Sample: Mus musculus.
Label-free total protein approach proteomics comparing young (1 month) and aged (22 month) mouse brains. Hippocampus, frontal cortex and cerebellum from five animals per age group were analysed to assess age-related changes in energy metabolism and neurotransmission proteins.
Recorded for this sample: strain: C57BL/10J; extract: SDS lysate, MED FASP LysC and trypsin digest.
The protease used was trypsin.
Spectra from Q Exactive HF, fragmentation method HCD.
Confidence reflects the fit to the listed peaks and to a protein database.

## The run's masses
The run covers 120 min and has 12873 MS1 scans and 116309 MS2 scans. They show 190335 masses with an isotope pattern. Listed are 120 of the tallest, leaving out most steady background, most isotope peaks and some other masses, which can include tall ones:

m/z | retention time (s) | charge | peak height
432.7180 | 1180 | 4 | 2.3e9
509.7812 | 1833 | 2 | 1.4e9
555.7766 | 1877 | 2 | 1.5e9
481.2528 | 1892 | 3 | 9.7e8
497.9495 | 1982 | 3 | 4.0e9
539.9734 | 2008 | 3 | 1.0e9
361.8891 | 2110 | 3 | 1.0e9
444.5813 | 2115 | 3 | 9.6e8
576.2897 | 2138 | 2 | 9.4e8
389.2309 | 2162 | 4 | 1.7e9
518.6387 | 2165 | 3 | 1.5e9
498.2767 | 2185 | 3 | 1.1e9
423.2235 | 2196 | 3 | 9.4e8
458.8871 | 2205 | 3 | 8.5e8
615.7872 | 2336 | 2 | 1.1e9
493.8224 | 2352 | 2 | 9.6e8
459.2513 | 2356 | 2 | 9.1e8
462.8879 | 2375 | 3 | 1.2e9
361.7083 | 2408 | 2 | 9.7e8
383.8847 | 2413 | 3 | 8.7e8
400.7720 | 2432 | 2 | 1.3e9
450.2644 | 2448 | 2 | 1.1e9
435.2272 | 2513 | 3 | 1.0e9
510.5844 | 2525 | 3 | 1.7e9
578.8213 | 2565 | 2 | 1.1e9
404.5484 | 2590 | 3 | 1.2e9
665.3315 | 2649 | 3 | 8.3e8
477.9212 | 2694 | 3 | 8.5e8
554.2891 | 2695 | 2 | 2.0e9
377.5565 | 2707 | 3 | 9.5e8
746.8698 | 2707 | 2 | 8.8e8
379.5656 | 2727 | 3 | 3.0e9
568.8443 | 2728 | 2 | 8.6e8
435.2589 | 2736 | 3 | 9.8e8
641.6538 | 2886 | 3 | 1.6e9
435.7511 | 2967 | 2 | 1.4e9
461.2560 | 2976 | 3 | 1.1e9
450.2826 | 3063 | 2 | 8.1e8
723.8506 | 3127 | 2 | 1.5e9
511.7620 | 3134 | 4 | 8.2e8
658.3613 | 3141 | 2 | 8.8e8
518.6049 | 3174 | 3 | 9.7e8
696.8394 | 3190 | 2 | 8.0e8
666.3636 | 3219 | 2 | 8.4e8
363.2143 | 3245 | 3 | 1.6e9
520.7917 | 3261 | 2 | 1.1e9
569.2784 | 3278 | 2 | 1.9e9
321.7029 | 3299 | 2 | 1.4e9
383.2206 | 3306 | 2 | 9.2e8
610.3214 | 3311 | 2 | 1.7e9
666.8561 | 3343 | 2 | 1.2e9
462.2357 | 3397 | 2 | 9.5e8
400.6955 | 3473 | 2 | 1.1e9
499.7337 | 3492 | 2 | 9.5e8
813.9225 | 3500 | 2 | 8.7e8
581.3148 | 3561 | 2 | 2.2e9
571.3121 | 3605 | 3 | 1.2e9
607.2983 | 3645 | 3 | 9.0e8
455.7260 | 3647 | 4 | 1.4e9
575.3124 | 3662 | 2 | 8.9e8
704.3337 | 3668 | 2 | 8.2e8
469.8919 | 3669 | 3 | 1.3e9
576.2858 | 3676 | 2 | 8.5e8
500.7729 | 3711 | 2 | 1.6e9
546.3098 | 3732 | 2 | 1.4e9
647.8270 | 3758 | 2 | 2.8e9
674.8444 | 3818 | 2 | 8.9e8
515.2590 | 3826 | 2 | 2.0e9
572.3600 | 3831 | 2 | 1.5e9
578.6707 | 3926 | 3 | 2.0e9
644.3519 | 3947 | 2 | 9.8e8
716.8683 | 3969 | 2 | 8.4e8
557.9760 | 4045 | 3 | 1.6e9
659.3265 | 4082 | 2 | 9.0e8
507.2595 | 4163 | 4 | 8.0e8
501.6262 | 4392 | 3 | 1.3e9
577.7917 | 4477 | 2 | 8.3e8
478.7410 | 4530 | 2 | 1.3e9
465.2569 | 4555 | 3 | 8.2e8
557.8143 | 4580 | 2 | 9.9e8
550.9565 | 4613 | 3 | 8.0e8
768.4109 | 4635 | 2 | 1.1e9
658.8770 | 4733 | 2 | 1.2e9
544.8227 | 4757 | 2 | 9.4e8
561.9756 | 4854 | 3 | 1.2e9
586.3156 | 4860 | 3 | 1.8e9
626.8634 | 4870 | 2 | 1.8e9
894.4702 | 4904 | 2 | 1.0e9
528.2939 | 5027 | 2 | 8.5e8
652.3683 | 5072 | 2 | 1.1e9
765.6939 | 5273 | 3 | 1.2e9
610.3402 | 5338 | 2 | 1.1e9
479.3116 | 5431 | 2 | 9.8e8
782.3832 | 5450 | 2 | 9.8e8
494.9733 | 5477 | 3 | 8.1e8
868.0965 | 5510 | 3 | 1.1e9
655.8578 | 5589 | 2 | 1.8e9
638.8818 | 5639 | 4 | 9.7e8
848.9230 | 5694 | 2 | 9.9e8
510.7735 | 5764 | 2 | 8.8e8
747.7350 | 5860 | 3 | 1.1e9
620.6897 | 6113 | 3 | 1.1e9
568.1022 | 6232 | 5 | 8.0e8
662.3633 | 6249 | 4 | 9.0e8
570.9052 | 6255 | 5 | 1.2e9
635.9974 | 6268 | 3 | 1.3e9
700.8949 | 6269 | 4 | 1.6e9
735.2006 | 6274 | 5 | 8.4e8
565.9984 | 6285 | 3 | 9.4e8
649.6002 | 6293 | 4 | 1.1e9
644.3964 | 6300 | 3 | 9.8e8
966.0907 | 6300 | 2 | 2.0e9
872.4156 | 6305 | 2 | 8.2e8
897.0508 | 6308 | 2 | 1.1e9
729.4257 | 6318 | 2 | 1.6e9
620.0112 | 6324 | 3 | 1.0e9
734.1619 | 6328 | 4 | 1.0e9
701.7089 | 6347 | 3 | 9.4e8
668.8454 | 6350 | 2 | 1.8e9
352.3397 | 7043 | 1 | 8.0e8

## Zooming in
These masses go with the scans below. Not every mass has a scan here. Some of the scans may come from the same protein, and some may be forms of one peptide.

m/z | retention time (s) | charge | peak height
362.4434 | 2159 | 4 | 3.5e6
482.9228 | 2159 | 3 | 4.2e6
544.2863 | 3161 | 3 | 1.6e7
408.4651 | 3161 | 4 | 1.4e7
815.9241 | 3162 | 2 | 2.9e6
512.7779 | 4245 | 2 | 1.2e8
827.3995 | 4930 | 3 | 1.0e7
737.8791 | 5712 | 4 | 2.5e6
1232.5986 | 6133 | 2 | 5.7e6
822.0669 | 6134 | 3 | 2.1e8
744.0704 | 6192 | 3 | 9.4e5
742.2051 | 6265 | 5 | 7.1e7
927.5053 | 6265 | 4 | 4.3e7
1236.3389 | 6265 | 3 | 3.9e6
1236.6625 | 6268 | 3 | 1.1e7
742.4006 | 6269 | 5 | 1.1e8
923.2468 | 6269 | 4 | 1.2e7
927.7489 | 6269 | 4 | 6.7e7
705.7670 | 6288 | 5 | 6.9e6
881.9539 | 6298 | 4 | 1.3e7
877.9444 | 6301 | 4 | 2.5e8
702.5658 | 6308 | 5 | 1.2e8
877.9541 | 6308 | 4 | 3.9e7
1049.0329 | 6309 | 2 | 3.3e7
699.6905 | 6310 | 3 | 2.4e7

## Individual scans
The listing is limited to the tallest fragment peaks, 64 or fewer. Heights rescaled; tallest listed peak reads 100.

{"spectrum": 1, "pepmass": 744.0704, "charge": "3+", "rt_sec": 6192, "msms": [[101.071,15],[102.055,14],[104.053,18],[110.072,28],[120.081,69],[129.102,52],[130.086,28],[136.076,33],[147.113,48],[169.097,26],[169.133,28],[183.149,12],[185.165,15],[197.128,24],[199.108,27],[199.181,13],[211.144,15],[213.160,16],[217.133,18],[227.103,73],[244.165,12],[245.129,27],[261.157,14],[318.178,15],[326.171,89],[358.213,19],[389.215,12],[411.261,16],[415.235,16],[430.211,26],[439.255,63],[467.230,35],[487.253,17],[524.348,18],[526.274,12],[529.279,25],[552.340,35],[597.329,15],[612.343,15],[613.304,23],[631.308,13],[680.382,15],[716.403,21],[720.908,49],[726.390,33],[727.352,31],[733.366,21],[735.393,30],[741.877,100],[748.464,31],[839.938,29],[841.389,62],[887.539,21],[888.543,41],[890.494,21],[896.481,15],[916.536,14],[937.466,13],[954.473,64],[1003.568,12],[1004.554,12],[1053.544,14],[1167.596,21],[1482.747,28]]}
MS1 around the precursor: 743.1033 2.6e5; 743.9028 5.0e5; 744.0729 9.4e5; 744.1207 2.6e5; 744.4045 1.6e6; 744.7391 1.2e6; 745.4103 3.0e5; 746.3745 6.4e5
Assigned peaks: 147.113 is y(1) +K, 261.157 is y(2) +N, 318.178 is y(3) +G, 389.215 is y(4) +A, 526.274 is y(5) +H, 613.304 is y(6) +S, 727.352 is y(8) +GG, 841.389 is y(9) +N, 954.473 is y(10) +I, 1053.544 is y(11) +V, 1167.596 is y(12) +N, 1482.747 is y(15) +PAF, 741.877 is y(15)++, 839.938 is y(17)++ +PV, 896.481 is y(18)++ +L, 227.103 is b(2) +PE, 326.171 is b(3) +V, 439.255 is b(4) +I, 552.340 is b(5) +L, 748.464 is b(7) +PV, 129.102 is y(1)-H2O, 130.086 is y(1)-NH3, 733.366 is y(15)-NH3++, 199.108 is a(2), 411.261 is a(4), 524.348 is a(5), 169.097 is internal PA, 169.133 is internal PV-CO, 183.149 is internal LP-CO, 185.165 is internal VI-CO, 197.128 is internal PV, 211.144 is internal LP, 213.160 is internal VI, 415.235 is internal VPAF, 430.211 is internal PAFN, 529.279 is internal PAFNV, 102.055 is immonium E, 110.072 is immonium H, 120.081 is immonium F
Top hit: PEVILPVPAFNVINGGSHAGNK
Probability correct: 99%
Other possibilities: nothing close

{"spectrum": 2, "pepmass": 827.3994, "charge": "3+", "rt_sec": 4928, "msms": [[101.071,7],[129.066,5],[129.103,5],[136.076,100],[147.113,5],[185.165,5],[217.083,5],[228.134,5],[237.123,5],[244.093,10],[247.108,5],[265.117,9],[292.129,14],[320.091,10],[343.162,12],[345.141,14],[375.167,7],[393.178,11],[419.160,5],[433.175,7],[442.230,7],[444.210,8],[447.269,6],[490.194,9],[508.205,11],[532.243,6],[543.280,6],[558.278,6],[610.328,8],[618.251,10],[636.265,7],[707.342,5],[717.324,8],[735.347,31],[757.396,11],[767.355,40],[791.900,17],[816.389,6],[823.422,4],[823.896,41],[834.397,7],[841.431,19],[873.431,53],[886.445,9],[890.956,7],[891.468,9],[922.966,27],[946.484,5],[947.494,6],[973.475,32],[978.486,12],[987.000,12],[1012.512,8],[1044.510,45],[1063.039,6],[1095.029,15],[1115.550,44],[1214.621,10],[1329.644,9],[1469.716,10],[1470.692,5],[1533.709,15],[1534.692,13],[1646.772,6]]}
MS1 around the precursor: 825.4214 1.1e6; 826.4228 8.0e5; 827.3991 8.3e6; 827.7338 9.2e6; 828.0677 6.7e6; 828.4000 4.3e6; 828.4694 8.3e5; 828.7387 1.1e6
Assigned peaks: 147.113 is y(1) +K, 447.269 is y(4) +RSG, 610.328 is y(5) +Y, 757.396 is y(6) +F, 886.445 is y(7) +E, 973.475 is y(8) +S, 1044.510 is y(9) +A, 1115.550 is y(10) +A, 558.278 is y(10)++, 1214.621 is y(11) +V, 1329.644 is y(12) +D, 1533.709 is y(14) +GM(+15.99), 767.355 is y(14)++, 1646.772 is y(15) +I, 823.896 is y(15)++, 873.431 is y(16)++ +V, 922.966 is y(17)++ +V, 987.000 is y(18)++ +Q, 1095.029 is y(20)++ +TD, 129.066 is b(2) +AG, 292.129 is b(3) +Y, 393.178 is b(4) +T, 508.205 is b(5) +D, 636.265 is b(6) +Q, 834.397 is b(8) +VV, 947.494 is b(9) +I, 129.103 is y(1)-H2O, 791.900 is y(15)-CH4SO++, 841.431 is y(16)-CH4SO++, 978.486 is y(18)-NH3++, 1063.039 is y(20)-CH4SO++, 375.167 is b(4)-H2O, 490.194 is b(5)-H2O, 618.251 is b(6)-H2O, 717.324 is b(7)-H2O, 816.389 is b(8)-H2O, 101.071 is a(2), 217.083 is internal TD, 228.134 is internal QV, 237.123 is internal YT-CO, 244.093 is internal DQ, 247.108 is internal YT-H2O, 265.117 is internal YT, 320.091 is internal GM(+15.99)D, 343.162 is internal DQV, 345.141 is internal TDQ, 419.160 is internal GM(+15.99)DV, 433.175 is internal IGM(+15.99)D, 442.230 is internal DQVV, 444.210 is internal TDQV, 136.076 is immonium Y
Top hit: AGYTDQVVIGM(+15.99)DVAASEFYRSGK
Probability correct: 99%
Other possibilities: nothing close

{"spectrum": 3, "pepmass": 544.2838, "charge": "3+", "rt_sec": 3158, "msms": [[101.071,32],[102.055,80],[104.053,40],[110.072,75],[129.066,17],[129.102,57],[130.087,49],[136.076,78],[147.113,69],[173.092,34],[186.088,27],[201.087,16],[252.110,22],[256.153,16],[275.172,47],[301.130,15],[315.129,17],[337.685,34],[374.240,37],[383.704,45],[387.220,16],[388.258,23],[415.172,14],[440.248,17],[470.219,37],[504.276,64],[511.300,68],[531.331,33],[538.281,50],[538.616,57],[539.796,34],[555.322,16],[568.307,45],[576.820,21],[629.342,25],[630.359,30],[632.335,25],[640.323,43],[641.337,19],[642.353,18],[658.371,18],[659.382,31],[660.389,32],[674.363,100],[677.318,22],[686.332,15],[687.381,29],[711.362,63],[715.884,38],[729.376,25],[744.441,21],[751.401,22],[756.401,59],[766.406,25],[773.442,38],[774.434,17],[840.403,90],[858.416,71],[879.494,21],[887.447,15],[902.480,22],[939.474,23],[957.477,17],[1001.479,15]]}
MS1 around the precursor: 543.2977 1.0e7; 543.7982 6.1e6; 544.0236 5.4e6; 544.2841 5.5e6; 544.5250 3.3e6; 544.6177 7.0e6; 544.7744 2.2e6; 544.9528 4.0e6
Assigned peaks: 147.113 is y(1) +K, 374.240 is y(3) +NL, 511.300 is y(4) +H, 256.153 is y(4)++, 674.363 is y(5) +Y, 337.685 is y(5)++, 387.220 is y(6)++ +V, 902.480 is y(7) +E, 715.884 is y(12)++, 751.401 is y(13)++ +A, 201.087 is b(2) +EA, 729.376 is b(7), 858.416 is b(8) +E, 957.477 is b(9) +V, 686.332 is b(12)++ +YHN, 129.102 is y(1)-H2O, 130.087 is y(1)-NH3, 756.401 is y(6)-NH3, 470.219 is b(4)-H2O, 640.323 is b(6)-H2O, 711.362 is b(7)-H2O, 840.403 is b(8)-H2O, 939.474 is b(9)-H2O, 677.318 is b(12)-H2O++, 102.055 is a(1), 173.092 is a(2), 538.281 is precursor-H2O+++, 101.071 is internal GA-CO, 129.066 is internal GA, 252.110 is internal HN, 301.130 is internal YH, 415.172 is internal YHN, 104.053 is immonium M, 110.072 is immonium H, 136.076 is immonium Y, 538.616 is precursor-H2O+++ 13C
Top hit: EAMRIGAEVYHNLK
Probability correct: 99%
Other possibilities: nothing close

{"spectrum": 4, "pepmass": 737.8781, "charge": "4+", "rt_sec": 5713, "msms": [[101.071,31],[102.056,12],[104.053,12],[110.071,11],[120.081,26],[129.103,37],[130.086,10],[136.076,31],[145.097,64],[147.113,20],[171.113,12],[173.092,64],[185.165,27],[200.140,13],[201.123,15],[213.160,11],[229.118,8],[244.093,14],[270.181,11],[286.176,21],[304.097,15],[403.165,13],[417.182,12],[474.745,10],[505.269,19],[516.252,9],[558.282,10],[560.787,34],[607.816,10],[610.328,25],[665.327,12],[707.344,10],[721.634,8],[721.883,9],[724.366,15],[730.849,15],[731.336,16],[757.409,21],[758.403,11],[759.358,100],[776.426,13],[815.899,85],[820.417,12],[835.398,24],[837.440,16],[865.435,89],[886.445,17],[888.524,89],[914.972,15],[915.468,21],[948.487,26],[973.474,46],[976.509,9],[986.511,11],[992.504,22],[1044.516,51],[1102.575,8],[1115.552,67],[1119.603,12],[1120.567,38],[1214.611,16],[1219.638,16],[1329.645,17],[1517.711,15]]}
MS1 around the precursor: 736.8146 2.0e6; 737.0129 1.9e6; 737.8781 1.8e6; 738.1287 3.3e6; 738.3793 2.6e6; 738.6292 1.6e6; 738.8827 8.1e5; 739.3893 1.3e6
Compared with scan 2, the neutral mass is about 468.31 Da heavier. Shared peaks include that scan's y(6), y(7), y(8), y(9), y(10), y(10)++, y(11) and y(12).
Assigned peaks: 147.113 is y(1) +K, 610.328 is y(5), 757.409 is y(6) +F, 886.445 is y(7) +E, 973.474 is y(8) +S, 1044.516 is y(9) +A, 1115.552 is y(10) +A, 558.282 is y(10)++, 1214.611 is y(11) +V, 607.816 is y(11)++, 1329.645 is y(12) +D, 665.327 is y(12)++, 730.849 is y(13)++ +M, 1517.711 is y(14) +G, 759.358 is y(14)++, 815.899 is y(15)++ +I, 865.435 is y(16)++ +V, 914.972 is y(17)++ +V, 173.092 is b(2) +TA, 286.176 is b(3) +I, 776.426 is b(8), 992.504 is b(10) +TD, 1120.567 is b(11) +Q, 560.787 is b(11)++, 1219.638 is b(12) +V, 129.103 is y(1)-H2O, 130.086 is y(1)-NH3, 145.097 is a(2), 171.113 is internal IG, 185.165 is internal VI-CO, 200.140 is internal AK, 213.160 is internal VI, 244.093 is internal DQ, 270.181 is internal VIG, 304.097 is internal GMD, 403.165 is internal GMDV, 417.182 is internal IGMD, 101.071 is immonium Q, 102.056 is immonium E, 104.053 is immonium M, 120.081 is immonium F, 136.076 is immonium Y, 915.468 is y(17)++ 13C
Top hit: TAIAKAGYTDQVVIGMDVAASEFYRSGK
Probability correct: 99%
Other possibilities: nothing close

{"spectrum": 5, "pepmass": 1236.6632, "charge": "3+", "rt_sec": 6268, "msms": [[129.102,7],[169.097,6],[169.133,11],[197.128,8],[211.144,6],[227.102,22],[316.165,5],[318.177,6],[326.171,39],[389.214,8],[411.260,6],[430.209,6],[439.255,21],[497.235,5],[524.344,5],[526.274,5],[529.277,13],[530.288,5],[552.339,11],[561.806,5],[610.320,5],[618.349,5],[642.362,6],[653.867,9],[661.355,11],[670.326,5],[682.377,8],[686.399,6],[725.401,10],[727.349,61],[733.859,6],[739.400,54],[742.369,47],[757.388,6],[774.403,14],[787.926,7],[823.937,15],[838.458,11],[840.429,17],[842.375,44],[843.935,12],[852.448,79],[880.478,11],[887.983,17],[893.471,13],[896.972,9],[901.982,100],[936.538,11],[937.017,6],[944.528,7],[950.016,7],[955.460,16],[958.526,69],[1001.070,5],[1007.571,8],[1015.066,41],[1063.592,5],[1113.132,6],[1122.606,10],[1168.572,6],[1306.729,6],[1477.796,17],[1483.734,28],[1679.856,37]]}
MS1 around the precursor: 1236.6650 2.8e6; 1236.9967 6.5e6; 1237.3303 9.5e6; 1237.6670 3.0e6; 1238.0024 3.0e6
Against scan 1, the neutral mass is about 1477.78 Da heavier. Shared peaks include scan 1's y(3), y(4), y(5) and y(8).
Assigned peaks: 318.177 is y(3) +GNK, 389.214 is y(4) +A, 526.274 is y(5) +H, 670.326 is y(7) +GS, 727.349 is y(8) +G, 842.375 is y(9) +N(+0.98), 955.460 is y(10) +I, 1168.572 is y(12) +NV, 1483.734 is y(15) +PAF, 742.369 is y(15)++, 1679.856 is y(17) +PV, 840.429 is y(17)++, 896.972 is y(18)++ +L, 686.399 is b(6), 936.538 is b(8) +HI, 1007.571 is b(9) +A, 1122.606 is b(10) +D, 561.806 is b(10)++, 618.349 is b(11)++ +L, 1306.729 is b(12) +A, 653.867 is b(12)++, 682.377 is b(13)++ +G, 1477.796 is b(14) +N, 739.400 is b(14)++, 787.926 is b(15)++ +P, 852.448 is b(16)++ +E, 901.982 is b(17)++ +V, 958.526 is b(18)++ +I, 1015.066 is b(19)++ +L, 1063.592 is b(20)++ +P, 1113.132 is b(21)++ +V, 733.859 is y(15)-NH3++, 843.935 is b(16)-NH3++, 893.471 is b(17)-NH3++, 950.016 is b(18)-NH3++, 129.102 is a(2), 169.097 is internal PA, 169.133 is internal VP-CO, 197.128 is internal VP, 211.144 is internal PL, 227.102 is internal PE, 316.165 is internal PAF, 326.171 is internal PEV, 430.209 is internal PAFN, 439.255 is internal PEVI, 529.277 is internal PAFNV, 552.339 is internal PEVIL, 642.362 is internal PAFNVI
Top hit: GVPLYRHIADLAGNPEVILPVPAFNVIN(+0.98)GGSHAGNK
Probability correct: 99%
Other possibilities: nothing close

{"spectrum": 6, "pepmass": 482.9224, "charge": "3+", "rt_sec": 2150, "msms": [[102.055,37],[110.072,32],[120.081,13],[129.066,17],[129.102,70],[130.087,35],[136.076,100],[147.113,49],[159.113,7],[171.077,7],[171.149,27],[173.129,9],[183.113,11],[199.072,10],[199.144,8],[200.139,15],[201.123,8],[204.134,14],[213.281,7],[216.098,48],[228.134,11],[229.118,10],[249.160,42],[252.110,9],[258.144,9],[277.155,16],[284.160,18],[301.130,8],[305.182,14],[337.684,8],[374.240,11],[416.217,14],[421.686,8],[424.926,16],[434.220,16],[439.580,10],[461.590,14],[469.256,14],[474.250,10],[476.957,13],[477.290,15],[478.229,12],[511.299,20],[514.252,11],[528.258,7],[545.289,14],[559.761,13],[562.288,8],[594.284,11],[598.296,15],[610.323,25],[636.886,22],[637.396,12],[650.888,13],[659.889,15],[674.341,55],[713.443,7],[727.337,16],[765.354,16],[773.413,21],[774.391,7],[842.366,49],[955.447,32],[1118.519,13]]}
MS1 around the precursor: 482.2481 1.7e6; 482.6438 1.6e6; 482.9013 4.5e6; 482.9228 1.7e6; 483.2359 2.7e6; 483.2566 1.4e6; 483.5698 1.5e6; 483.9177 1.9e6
Relative to scan 3, the neutral mass is about 184.08 Da lighter. Recurring here: scan 3's y(1), y(3), y(4) and y(5)++. Moved by the same mass, divided by the ion's charge: that scan's b(7) to 545.289 (b(5) here), b(12)++ to 594.284 (b(10)++ here).
Assigned peaks: 147.113 is y(1) +K, 374.240 is y(3) +NL, 511.299 is y(4) +H, 337.684 is y(5)++ +Y, 474.250 is b(4), 545.289 is b(5) +A, 594.284 is b(10)++, 129.102 is y(1)-H2O, 130.087 is y(1)-NH3, 229.118 is b(4)-NH3++, 528.258 is b(5)-NH3, 461.590 is precursor-CH4SO+++, 102.055 is immonium E, 110.072 is immonium H, 136.076 is immonium Y
Top hit: M(+15.99)RIGAEVYHNLK
Probability correct: 99%
Other possibilities: nothing close

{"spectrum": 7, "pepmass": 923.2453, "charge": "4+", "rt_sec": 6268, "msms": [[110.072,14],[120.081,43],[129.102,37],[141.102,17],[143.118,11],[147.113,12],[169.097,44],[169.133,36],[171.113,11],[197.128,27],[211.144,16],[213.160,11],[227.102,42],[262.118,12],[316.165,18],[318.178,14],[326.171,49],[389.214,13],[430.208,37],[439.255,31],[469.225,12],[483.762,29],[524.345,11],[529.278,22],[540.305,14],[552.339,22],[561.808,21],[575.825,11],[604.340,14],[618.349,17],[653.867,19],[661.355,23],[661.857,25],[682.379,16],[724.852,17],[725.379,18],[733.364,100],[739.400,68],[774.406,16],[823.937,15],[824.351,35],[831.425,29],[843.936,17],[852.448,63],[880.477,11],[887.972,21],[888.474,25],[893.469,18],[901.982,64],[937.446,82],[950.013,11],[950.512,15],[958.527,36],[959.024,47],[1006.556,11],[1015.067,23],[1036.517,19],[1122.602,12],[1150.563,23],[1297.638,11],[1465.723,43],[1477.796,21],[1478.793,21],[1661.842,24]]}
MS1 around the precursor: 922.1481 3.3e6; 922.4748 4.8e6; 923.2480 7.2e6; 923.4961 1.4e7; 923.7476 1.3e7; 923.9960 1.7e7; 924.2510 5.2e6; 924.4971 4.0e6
Against scan 5, the neutral mass is about 18.02 Da lighter. Recurring here: that scan's b(14), b(14)++, b(16)++, b(17)++, b(18)++, b(19)++, y(3) and y(4). Moved by the same mass, divided by the ion's charge: that scan's y(10) to 937.446, y(12) to 1150.563, y(15) to 1465.723, y(15)++ to 733.364, y(17) to 1661.842.
Assigned peaks: 147.113 is y(1) +K, 318.178 is y(3) +GN, 389.214 is y(4) +A, 937.446 is y(10), 469.225 is y(10)++, 1036.517 is y(11) +V, 1150.563 is y(12) +N, 1297.638 is y(13) +F, 1465.723 is y(15) +PA, 733.364 is y(15)++, 1661.842 is y(17) +PV, 831.425 is y(17)++, 887.972 is y(18)++ +L, 1122.602 is b(10), 561.808 is b(10)++, 618.349 is b(11)++ +L, 653.867 is b(12)++ +A, 682.379 is b(13)++ +G, 1477.796 is b(14) +N, 739.400 is b(14)++, 852.448 is b(16)++ +PE, 901.982 is b(17)++ +V, 958.527 is b(18)++ +I, 1015.067 is b(19)++ +L, 724.852 is y(15)-NH3++, 843.936 is b(16)-NH3++, 893.469 is b(17)-NH3++, 950.013 is b(18)-NH3++, 1006.556 is b(19)-NH3++, 129.102 is a(2), 141.102 is internal PA-CO, 169.097 is internal PA, 169.133 is internal VP-CO, 197.128 is internal VP, 211.144 is internal PL, 213.160 is internal VI, 227.102 is internal PE, 262.118 is internal FN, 316.165 is internal PAF, 326.171 is internal PEV, 430.208 is internal PAFN, 439.255 is internal PEVI, 529.278 is internal PAFNV, 552.339 is internal PEVIL, 110.072 is immonium H, 120.081 is immonium F, 888.474 is y(18)++ 13C, 950.512 is b(18)-NH3++ 13C, 959.024 is b(18)++ 13C, 1478.793 is b(14) 13C
Top hit: GVPLYRHIADLAGNPEVILPVPAFNVIN(-17.03)GGSHAGNK
Probability correct: 65%
Other possibilities: nothing close

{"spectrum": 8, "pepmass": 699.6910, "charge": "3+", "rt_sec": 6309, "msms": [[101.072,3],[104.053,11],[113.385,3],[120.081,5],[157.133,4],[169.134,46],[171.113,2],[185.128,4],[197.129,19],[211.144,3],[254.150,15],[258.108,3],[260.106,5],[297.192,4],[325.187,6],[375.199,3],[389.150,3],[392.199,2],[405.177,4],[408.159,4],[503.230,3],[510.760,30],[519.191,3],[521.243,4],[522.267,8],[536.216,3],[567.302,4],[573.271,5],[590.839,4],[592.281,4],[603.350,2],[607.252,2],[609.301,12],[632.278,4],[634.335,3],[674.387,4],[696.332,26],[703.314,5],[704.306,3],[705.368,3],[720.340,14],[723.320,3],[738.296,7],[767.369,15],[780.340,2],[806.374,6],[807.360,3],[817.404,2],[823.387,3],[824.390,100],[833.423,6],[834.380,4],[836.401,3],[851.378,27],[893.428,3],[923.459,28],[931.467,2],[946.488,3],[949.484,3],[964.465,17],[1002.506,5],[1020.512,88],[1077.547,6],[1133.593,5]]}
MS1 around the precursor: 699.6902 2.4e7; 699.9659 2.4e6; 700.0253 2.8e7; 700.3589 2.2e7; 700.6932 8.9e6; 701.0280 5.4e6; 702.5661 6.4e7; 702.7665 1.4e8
Assigned peaks: 375.199 is y(3) +REA, 522.267 is y(4) +F, 609.301 is y(5) +S, 696.332 is y(6) +S, 767.369 is y(7) +A, 824.390 is y(8) +G, 923.459 is y(9) +V, 1020.512 is y(10) +P, 510.760 is y(10)++, 1133.593 is y(11) +L, 567.302 is y(11)++, 185.128 is b(2) +LA, 573.271 is b(5) +MQE, 720.340 is b(6) +F, 851.378 is b(7) +M, 964.465 is b(8) +I, 1077.547 is b(9) +L, 806.374 is y(8)-H2O, 807.360 is y(8)-NH3, 1002.506 is y(10)-H2O, 703.314 is b(6)-NH3, 931.467 is b(17)-NH3++, 157.133 is a(2), 823.387 is a(7), 169.134 is internal PV-CO, 197.129 is internal PV, 211.144 is internal LP, 254.150 is internal PVG, 258.108 is internal QE, 260.106 is internal MQ, 325.187 is internal PVGA, 389.150 is internal MQE, 392.199 is internal FMI, 405.177 is internal QEF, 408.159 is internal EFM, 521.243 is internal EFMI, 536.216 is internal MQEF, 101.072 is immonium Q, 104.053 is immonium M, 120.081 is immonium F
Top hit: LAMQEFMILPVGASSFREA
Probability correct: 99%
Other possibilities: nothing close

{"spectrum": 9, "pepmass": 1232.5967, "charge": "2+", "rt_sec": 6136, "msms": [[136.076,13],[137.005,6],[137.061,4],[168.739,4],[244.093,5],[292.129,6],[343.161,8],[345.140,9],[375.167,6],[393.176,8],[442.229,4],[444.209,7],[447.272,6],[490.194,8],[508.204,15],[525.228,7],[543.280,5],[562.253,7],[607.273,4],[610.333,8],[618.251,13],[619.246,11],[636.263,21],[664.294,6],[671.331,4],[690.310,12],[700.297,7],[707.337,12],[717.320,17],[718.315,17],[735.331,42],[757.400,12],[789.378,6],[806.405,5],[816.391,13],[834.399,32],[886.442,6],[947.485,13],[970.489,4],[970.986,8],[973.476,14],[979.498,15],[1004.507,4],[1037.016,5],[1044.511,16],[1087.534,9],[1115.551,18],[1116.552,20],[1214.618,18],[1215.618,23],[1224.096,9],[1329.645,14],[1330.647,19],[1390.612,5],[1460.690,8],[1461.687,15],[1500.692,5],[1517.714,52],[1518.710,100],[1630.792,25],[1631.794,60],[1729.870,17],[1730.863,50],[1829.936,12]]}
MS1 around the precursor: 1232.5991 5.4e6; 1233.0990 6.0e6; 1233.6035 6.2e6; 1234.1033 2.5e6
Against scan 2, the neutral mass is about 16.00 Da lighter. Shared peaks include scan 2's y(5), y(6), y(7), y(8), y(9), y(10), y(11) and y(12). Shifted by that mass: that scan's y(14) to 1517.714, y(15) to 1630.792.
Assigned peaks: 447.272 is y(4), 610.333 is y(5) +Y, 757.400 is y(6) +F, 886.442 is y(7) +E, 973.476 is y(8) +S, 1044.511 is y(9) +A, 1115.551 is y(10) +A, 1214.618 is y(11) +V, 1329.645 is y(12) +D, 1460.690 is y(13) +M, 1517.714 is y(14) +G, 1630.792 is y(15) +I, 1729.870 is y(16) +V, 292.129 is b(3) +AGY, 393.176 is b(4) +T, 508.204 is b(5) +D, 636.263 is b(6) +Q, 735.331 is b(7) +V, 834.399 is b(8) +V, 947.485 is b(9) +I, 1004.507 is b(10) +G, 1500.692 is y(14)-NH3, 970.489 is y(18)-NH3++, 375.167 is b(4)-H2O, 490.194 is b(5)-H2O, 618.251 is b(6)-H2O, 717.320 is b(7)-H2O, 816.391 is b(8)-H2O, 707.337 is a(7), 806.405 is a(8), 244.093 is internal DQ, 343.161 is internal DQV, 345.140 is internal TDQ, 442.229 is internal DQVV, 444.209 is internal TDQV, 136.076 is immonium Y, 970.986 is y(18)-NH3++ 13C, 1116.552 is y(10) 13C, 1215.618 is y(11) 13C, 1330.647 is y(12) 13C
Top hit: AGYTDQVVIGMDVAASEFYRSGK
Probability correct: 99%
Other possibilities: nothing close

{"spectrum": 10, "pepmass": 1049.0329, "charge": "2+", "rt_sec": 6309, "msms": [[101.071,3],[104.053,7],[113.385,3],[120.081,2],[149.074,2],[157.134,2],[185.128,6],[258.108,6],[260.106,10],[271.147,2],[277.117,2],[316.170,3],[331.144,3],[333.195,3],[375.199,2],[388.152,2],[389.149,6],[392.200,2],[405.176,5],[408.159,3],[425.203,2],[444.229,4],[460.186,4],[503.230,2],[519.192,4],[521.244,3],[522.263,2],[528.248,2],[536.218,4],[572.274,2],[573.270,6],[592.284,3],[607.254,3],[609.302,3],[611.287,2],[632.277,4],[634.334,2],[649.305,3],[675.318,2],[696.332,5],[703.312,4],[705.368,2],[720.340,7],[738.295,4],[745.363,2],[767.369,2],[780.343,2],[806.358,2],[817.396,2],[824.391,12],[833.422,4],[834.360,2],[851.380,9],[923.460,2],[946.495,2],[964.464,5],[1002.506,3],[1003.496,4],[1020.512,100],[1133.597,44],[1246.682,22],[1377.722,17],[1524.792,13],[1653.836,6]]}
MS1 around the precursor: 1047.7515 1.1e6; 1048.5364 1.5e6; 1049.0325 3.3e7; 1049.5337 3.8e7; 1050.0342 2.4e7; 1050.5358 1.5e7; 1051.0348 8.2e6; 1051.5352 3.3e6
The same neutral mass as scan 8, in a different charge state and at about the same time. The peaks in common include scan 8's y(4), y(5), y(6), y(7), y(8), y(9), y(10) and y(11).
Assigned peaks: 375.199 is y(3) +REA, 522.263 is y(4) +F, 609.302 is y(5) +S, 696.332 is y(6) +S, 767.369 is y(7) +A, 824.391 is y(8) +G, 923.460 is y(9) +V, 1020.512 is y(10) +P, 1133.597 is y(11) +L, 1246.682 is y(12) +I, 1377.722 is y(13) +M, 1524.792 is y(14) +F, 1653.836 is y(15) +E, 185.128 is b(2) +LA, 316.170 is b(3) +M, 444.229 is b(4) +Q, 573.270 is b(5) +E, 720.340 is b(6) +F, 851.380 is b(7) +M, 964.464 is b(8) +I, 1002.506 is y(10)-H2O, 703.312 is b(6)-NH3, 834.360 is b(7)-NH3, 157.134 is a(2), 258.108 is internal QE, 260.106 is internal MQ, 277.117 is internal EF, 331.144 is internal AMQ, 389.149 is internal MQE, 392.200 is internal FMI, 405.176 is internal QEF, 408.159 is internal EFM, 460.186 is internal AMQE, 521.244 is internal EFMI, 536.218 is internal MQEF, 101.071 is immonium Q, 104.053 is immonium M, 120.081 is immonium F
Top hit: LAMQEFMILPVGASSFREA
Probability correct: 99%
Other possibilities: nothing close

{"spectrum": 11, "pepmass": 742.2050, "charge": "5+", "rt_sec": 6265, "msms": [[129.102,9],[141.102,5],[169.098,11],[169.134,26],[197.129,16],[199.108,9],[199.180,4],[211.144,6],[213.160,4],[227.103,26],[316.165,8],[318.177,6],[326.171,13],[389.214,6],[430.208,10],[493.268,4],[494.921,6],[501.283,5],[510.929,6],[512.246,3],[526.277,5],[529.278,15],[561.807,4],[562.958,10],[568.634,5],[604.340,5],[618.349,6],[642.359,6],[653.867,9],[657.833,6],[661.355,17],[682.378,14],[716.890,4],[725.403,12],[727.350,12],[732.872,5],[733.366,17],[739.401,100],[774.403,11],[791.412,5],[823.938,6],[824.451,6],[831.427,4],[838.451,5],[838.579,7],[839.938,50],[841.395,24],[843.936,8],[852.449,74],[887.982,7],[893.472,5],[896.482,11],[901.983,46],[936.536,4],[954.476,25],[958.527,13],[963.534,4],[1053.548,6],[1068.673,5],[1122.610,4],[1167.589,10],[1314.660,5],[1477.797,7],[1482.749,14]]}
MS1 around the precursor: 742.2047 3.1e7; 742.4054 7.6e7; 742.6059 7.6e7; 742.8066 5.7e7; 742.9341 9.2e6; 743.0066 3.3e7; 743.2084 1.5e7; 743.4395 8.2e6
Compared with scan 5, this peptide measures about 0.98 Da lighter. Shared peaks include scan 5's b(14)++, b(16)++, b(17)++, b(18)++, y(3), y(4), y(5) and y(8). Shifted by that mass, divided by the ion's charge: that scan's y(9) to 841.395, y(10) to 954.476, y(12) to 1167.589, y(15) to 1482.749, y(17)++ to 839.938.
Assigned peaks: 318.177 is y(3) +GNK, 389.214 is y(4) +A, 526.277 is y(5) +H, 727.350 is y(8) +GGS, 841.395 is y(9) +N, 954.476 is y(10) +I, 1053.548 is y(11) +V, 1167.589 is y(12) +N, 1314.660 is y(13) +F, 657.833 is y(13)++, 1482.749 is y(15) +PA, 494.921 is y(15)+++, 791.412 is y(16)++ +V, 839.938 is y(17)++ +P, 896.482 is y(18)++ +L, 936.536 is b(8), 1122.610 is b(10) +AD, 561.807 is b(10)++, 618.349 is b(11)++ +L, 653.867 is b(12)++ +A, 682.378 is b(13)++ +G, 1477.797 is b(14) +N, 739.401 is b(14)++, 493.268 is b(14)+++, 852.449 is b(16)++ +PE, 568.634 is b(16)+++, 901.983 is b(17)++ +V, 958.527 is b(18)++ +I, 732.872 is y(15)-H2O++, 733.366 is y(15)-NH3++, 831.427 is y(17)-NH3++, 843.936 is b(16)-NH3++, 893.472 is b(17)-NH3++, 129.102 is a(2), 141.102 is internal PA-CO, 169.098 is internal PA, 169.134 is internal VP-CO, 197.129 is internal VP, 199.108 is internal PE-CO, 211.144 is internal PL, 213.160 is internal VI, 227.103 is internal PE, 316.165 is internal PAF, 326.171 is internal PEV, 430.208 is internal PAFN, 529.278 is internal PAFNV, 642.359 is internal PAFNVI
Top hit: GVPLYRHIADLAGNPEVILPVPAFNVINGGSHAGNK
Probability correct: 99%
Other possibilities: nothing close

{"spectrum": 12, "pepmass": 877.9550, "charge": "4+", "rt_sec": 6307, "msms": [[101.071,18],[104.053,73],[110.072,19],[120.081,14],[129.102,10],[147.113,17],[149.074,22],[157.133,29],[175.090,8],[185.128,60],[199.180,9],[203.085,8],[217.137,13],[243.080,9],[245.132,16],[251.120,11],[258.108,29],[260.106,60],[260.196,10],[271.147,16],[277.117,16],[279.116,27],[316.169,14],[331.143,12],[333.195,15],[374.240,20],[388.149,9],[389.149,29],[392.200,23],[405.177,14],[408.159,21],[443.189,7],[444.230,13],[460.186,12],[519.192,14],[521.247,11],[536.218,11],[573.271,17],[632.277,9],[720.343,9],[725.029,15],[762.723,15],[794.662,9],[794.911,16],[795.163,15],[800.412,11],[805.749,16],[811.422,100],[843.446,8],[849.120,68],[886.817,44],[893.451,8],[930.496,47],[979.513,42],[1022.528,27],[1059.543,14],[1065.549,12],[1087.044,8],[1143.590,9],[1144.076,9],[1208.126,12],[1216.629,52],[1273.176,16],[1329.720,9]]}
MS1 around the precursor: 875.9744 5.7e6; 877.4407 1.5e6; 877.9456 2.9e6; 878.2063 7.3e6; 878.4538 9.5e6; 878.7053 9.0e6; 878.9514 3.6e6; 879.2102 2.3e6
Relative to scan 10, the neutral mass is about 1411.74 Da heavier. Shared peaks include that scan's b(2), b(3), b(4), b(5) and b(6).
Assigned peaks: 147.113 is y(1) +K, 260.196 is y(2) +L, 374.240 is y(3) +N, 1216.629 is y(22)++, 811.422 is y(22)+++, 1273.176 is y(23)++ +L, 849.120 is y(23)+++, 1329.720 is y(24)++ +I, 886.817 is y(24)+++, 930.496 is y(25)+++ +M, 979.513 is y(26)+++ +F, 1022.528 is y(27)+++ +E, 185.128 is b(2) +LA, 316.169 is b(3) +M, 444.230 is b(4) +Q, 573.271 is b(5) +E, 720.343 is b(6) +F, 129.102 is y(1)-H2O, 1208.126 is y(22)-NH3++, 1059.543 is b(9)-H2O, 157.133 is a(2), 175.090 is internal AM-CO, 203.085 is internal AM, 217.137 is internal MI-CO, 245.132 is internal MI, 251.120 is internal FM-CO, 258.108 is internal QE, 260.106 is internal MQ, 277.117 is internal EF, 279.116 is internal FM, 331.143 is internal AMQ, 389.149 is internal MQE, 392.200 is internal FMI, 405.177 is internal QEF, 408.159 is internal EFM, 460.186 is internal AMQE, 521.247 is internal EFMI, 536.218 is internal MQEF, 101.071 is immonium Q, 104.053 is immonium M, 110.072 is immonium H, 120.081 is immonium F
Top hit: LAMQEFMILPVGASSFREAMRIGAEVYHNLK
Probability correct: 90%
Other possibilities: nothing close

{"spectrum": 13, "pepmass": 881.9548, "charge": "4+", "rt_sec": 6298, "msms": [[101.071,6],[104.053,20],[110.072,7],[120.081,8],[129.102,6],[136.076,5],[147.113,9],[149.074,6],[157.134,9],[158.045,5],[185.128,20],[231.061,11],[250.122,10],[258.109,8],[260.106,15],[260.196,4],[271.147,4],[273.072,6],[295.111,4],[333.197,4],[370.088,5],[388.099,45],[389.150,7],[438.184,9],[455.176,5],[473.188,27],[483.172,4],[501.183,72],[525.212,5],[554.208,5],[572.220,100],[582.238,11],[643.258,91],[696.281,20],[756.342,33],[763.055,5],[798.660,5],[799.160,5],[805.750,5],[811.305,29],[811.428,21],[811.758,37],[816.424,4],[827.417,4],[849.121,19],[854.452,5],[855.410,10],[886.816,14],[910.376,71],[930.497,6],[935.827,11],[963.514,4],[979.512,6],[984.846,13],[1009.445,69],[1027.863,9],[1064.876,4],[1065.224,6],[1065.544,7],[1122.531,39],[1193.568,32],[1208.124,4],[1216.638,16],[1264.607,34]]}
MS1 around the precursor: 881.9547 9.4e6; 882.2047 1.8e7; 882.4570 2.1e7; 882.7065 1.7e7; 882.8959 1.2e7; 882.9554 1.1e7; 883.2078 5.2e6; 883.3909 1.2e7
Compared with scan 12, the neutral mass is about 16.00 Da heavier. Recurring here: scan 12's b(2), y(1), y(2), y(22)++, y(22)+++, y(23)+++ and y(24)+++. Shifted by that mass, divided by the ion's charge: that scan's y(25)+++ to 935.827, y(26)+++ to 984.846, y(27)+++ to 1027.863.
Assigned peaks: 147.113 is y(1) +K, 260.196 is y(2) +L, 1216.638 is y(22)++, 811.428 is y(22)+++, 849.121 is y(23)+++ +L, 886.816 is y(24)+++ +I, 935.827 is y(25)+++ +M(+15.99), 984.846 is y(26)+++ +F, 1027.863 is y(27)+++ +E, 185.128 is b(2) +LA, 129.102 is y(1)-H2O, 1208.124 is y(22)-NH3++, 157.134 is a(2), 101.071 is immonium Q, 104.053 is immonium M, 110.072 is immonium H, 120.081 is immonium F, 136.076 is immonium Y, 811.758 is y(22)+++ 13C
Top hit: LAMQEFM(+15.99)ILPVGASSFREAMRIGAEVYHNLK
Probability correct: 50%
Other possibilities: LAM(+15.99)QEFMILPVGASSFREAMRIGAEVYHNLK 35%

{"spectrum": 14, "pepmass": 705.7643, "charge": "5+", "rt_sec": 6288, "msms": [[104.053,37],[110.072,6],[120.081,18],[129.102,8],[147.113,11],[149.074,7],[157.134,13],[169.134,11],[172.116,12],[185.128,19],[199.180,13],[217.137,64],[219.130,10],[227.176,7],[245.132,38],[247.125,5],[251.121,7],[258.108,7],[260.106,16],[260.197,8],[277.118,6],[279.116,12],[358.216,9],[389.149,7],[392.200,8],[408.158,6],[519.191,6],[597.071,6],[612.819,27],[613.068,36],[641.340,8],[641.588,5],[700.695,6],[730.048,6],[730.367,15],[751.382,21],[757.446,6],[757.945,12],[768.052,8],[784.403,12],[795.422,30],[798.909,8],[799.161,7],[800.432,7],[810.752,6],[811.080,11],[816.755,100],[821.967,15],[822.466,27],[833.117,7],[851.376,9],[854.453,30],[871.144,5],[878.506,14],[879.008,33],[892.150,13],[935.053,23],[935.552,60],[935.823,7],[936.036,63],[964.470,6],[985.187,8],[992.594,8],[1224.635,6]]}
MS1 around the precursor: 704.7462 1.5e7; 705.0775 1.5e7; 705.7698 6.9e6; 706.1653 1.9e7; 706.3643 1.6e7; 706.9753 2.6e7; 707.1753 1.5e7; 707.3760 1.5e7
Against scan 12, this peptide measures about 15.99 Da heavier. Shared peaks include scan 12's b(2), y(1) and y(2). Moved by the same mass, divided by the ion's charge: that scan's y(22)++ to 1224.635, y(22)+++ to 816.755, y(23)+++ to 854.453, y(24)+++ to 892.150, y(25)+++ to 935.823.
Assigned peaks: 147.113 is y(1) +K, 260.197 is y(2) +L, 751.382 is y(20)+++, 784.403 is y(21)+++ +V, 1224.635 is y(22)++ +P, 816.755 is y(22)+++, 854.453 is y(23)+++ +L, 892.150 is y(24)+++ +I, 935.823 is y(25)+++ +M, 185.128 is b(2) +LA, 851.376 is b(7), 964.470 is b(8) +I, 129.102 is y(1)-H2O, 157.134 is a(2), 258.108 is internal GAE, 358.216 is internal MIL, 389.149 is internal MQE, 392.200 is internal FMI, 408.158 is internal EFM, 104.053 is immonium M, 110.072 is immonium H, 120.081 is immonium F
Top hit: LAMQEFMILPVGASSFREAM(+15.99)RIGAEVYHNLK
Probability correct: 85%
Other possibilities: nothing close

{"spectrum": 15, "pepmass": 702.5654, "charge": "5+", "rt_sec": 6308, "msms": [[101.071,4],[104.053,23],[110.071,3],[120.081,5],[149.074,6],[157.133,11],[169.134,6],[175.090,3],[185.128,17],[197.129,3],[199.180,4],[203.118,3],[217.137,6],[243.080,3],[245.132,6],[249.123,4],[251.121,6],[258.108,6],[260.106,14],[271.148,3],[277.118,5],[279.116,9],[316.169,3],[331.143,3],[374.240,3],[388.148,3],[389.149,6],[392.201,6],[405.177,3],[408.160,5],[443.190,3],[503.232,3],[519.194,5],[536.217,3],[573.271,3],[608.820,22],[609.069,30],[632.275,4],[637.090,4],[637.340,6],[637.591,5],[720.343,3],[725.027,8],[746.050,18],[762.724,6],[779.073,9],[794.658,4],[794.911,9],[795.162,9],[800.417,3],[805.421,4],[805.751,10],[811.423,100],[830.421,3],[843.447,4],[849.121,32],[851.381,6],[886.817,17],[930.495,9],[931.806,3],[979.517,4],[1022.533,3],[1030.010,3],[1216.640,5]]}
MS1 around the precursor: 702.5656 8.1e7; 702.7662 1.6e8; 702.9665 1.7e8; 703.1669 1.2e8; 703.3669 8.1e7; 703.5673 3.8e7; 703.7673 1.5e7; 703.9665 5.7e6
Same neutral mass as scan 12, at another charge and at about the same time. Shared peaks include that scan's y(3), y(22)++, y(22)+++, y(23)+++, y(24)+++, y(25)+++, y(26)+++ and y(27)+++.
Assigned peaks: 374.240 is y(3) +NLK, 746.050 is y(20)+++, 779.073 is y(21)+++ +V, 1216.640 is y(22)++ +P, 811.423 is y(22)+++, 849.121 is y(23)+++ +L, 886.817 is y(24)+++ +I, 930.495 is y(25)+++ +M, 979.517 is y(26)+++ +F, 1022.533 is y(27)+++ +E, 185.128 is b(2) +LA, 316.169 is b(3) +M, 573.271 is b(5) +QE, 720.343 is b(6) +F, 851.381 is b(7) +M, 157.133 is a(2), 169.134 is internal PV-CO, 197.129 is internal PV, 217.137 is internal MI-CO, 245.132 is internal MI, 249.123 is internal EF-CO, 251.121 is internal FM-CO, 258.108 is internal QE, 260.106 is internal MQ, 277.118 is internal EF, 279.116 is internal FM, 331.143 is internal AMQ, 389.149 is internal MQE, 392.201 is internal FMI, 405.177 is internal QEF, 408.160 is internal EFM, 536.217 is internal MQEF, 101.071 is immonium Q, 104.053 is immonium M, 110.071 is immonium H, 120.081 is immonium F
Top hit: LAMQEFMILPVGASSFREAMRIGAEVYHNLK
Probability correct: 90%
Other possibilities: nothing close

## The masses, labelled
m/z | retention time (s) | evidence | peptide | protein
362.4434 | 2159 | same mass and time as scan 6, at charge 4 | M(+15.99)RIGAEVYHNLK | Eno1
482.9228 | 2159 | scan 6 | M(+15.99)RIGAEVYHNLK | Eno1
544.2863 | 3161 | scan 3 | EAMRIGAEVYHNLK | Eno1
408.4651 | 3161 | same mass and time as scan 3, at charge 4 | EAMRIGAEVYHNLK | Eno1
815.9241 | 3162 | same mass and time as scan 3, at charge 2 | EAMRIGAEVYHNLK | Eno1
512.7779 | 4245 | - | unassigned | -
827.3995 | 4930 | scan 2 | AGYTDQVVIGM(+15.99)DVAASEFYRSGK | Eno1
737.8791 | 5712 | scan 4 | TAIAKAGYTDQVVIGMDVAASEFYRSGK | Eno1
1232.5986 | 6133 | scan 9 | AGYTDQVVIGMDVAASEFYRSGK | Eno1
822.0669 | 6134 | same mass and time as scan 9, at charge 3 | AGYTDQVVIGMDVAASEFYRSGK | Eno1
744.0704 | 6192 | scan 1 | PEVILPVPAFNVINGGSHAGNK | Eno1
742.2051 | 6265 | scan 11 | GVPLYRHIADLAGNPEVILPVPAFNVINGGSHAGNK | Eno1
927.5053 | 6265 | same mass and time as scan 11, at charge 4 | GVPLYRHIADLAGNPEVILPVPAFNVINGGSHAGNK | Eno1
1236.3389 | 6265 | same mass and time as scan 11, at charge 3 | GVPLYRHIADLAGNPEVILPVPAFNVINGGSHAGNK | Eno1
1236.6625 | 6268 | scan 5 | GVPLYRHIADLAGNPEVILPVPAFNVIN(+0.98)GGSHAGNK | Eno1
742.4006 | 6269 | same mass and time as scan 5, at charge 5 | GVPLYRHIADLAGNPEVILPVPAFNVIN(+0.98)GGSHAGNK | Eno1
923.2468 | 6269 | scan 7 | GVPLYRHIADLAGNPEVILPVPAFNVIN(-17.03)GGSHAGNK (uncertain) | Eno1, if the peptide is right
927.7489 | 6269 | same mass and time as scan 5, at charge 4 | GVPLYRHIADLAGNPEVILPVPAFNVIN(+0.98)GGSHAGNK | Eno1
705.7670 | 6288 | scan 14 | LAMQEFMILPVGASSFREAM(+15.99)RIGAEVYHNLK | Eno1
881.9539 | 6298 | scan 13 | LAMQEFM(+15.99)ILPVGASSFREAMRIGAEVYHNLK (site uncertain) | Eno1
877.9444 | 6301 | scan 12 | LAMQEFMILPVGASSFREAMRIGAEVYHNLK | Eno1
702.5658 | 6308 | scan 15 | LAMQEFMILPVGASSFREAMRIGAEVYHNLK | Eno1
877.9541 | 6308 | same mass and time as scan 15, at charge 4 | LAMQEFMILPVGASSFREAMRIGAEVYHNLK | Eno1
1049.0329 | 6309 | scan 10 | LAMQEFMILPVGASSFREA | Eno1
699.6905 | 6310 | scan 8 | LAMQEFMILPVGASSFREA | Eno1

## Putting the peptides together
- Scans 1, 2, 3, 4, 5, 6, 8, 9, 10, 11, 12, 13, 14 and 15: 8 peptides of Alpha-enolase (Eno1, P17182). These scans cover residues 127-193 and 229-256 of its 434 residues. Scan 7 may belong here too.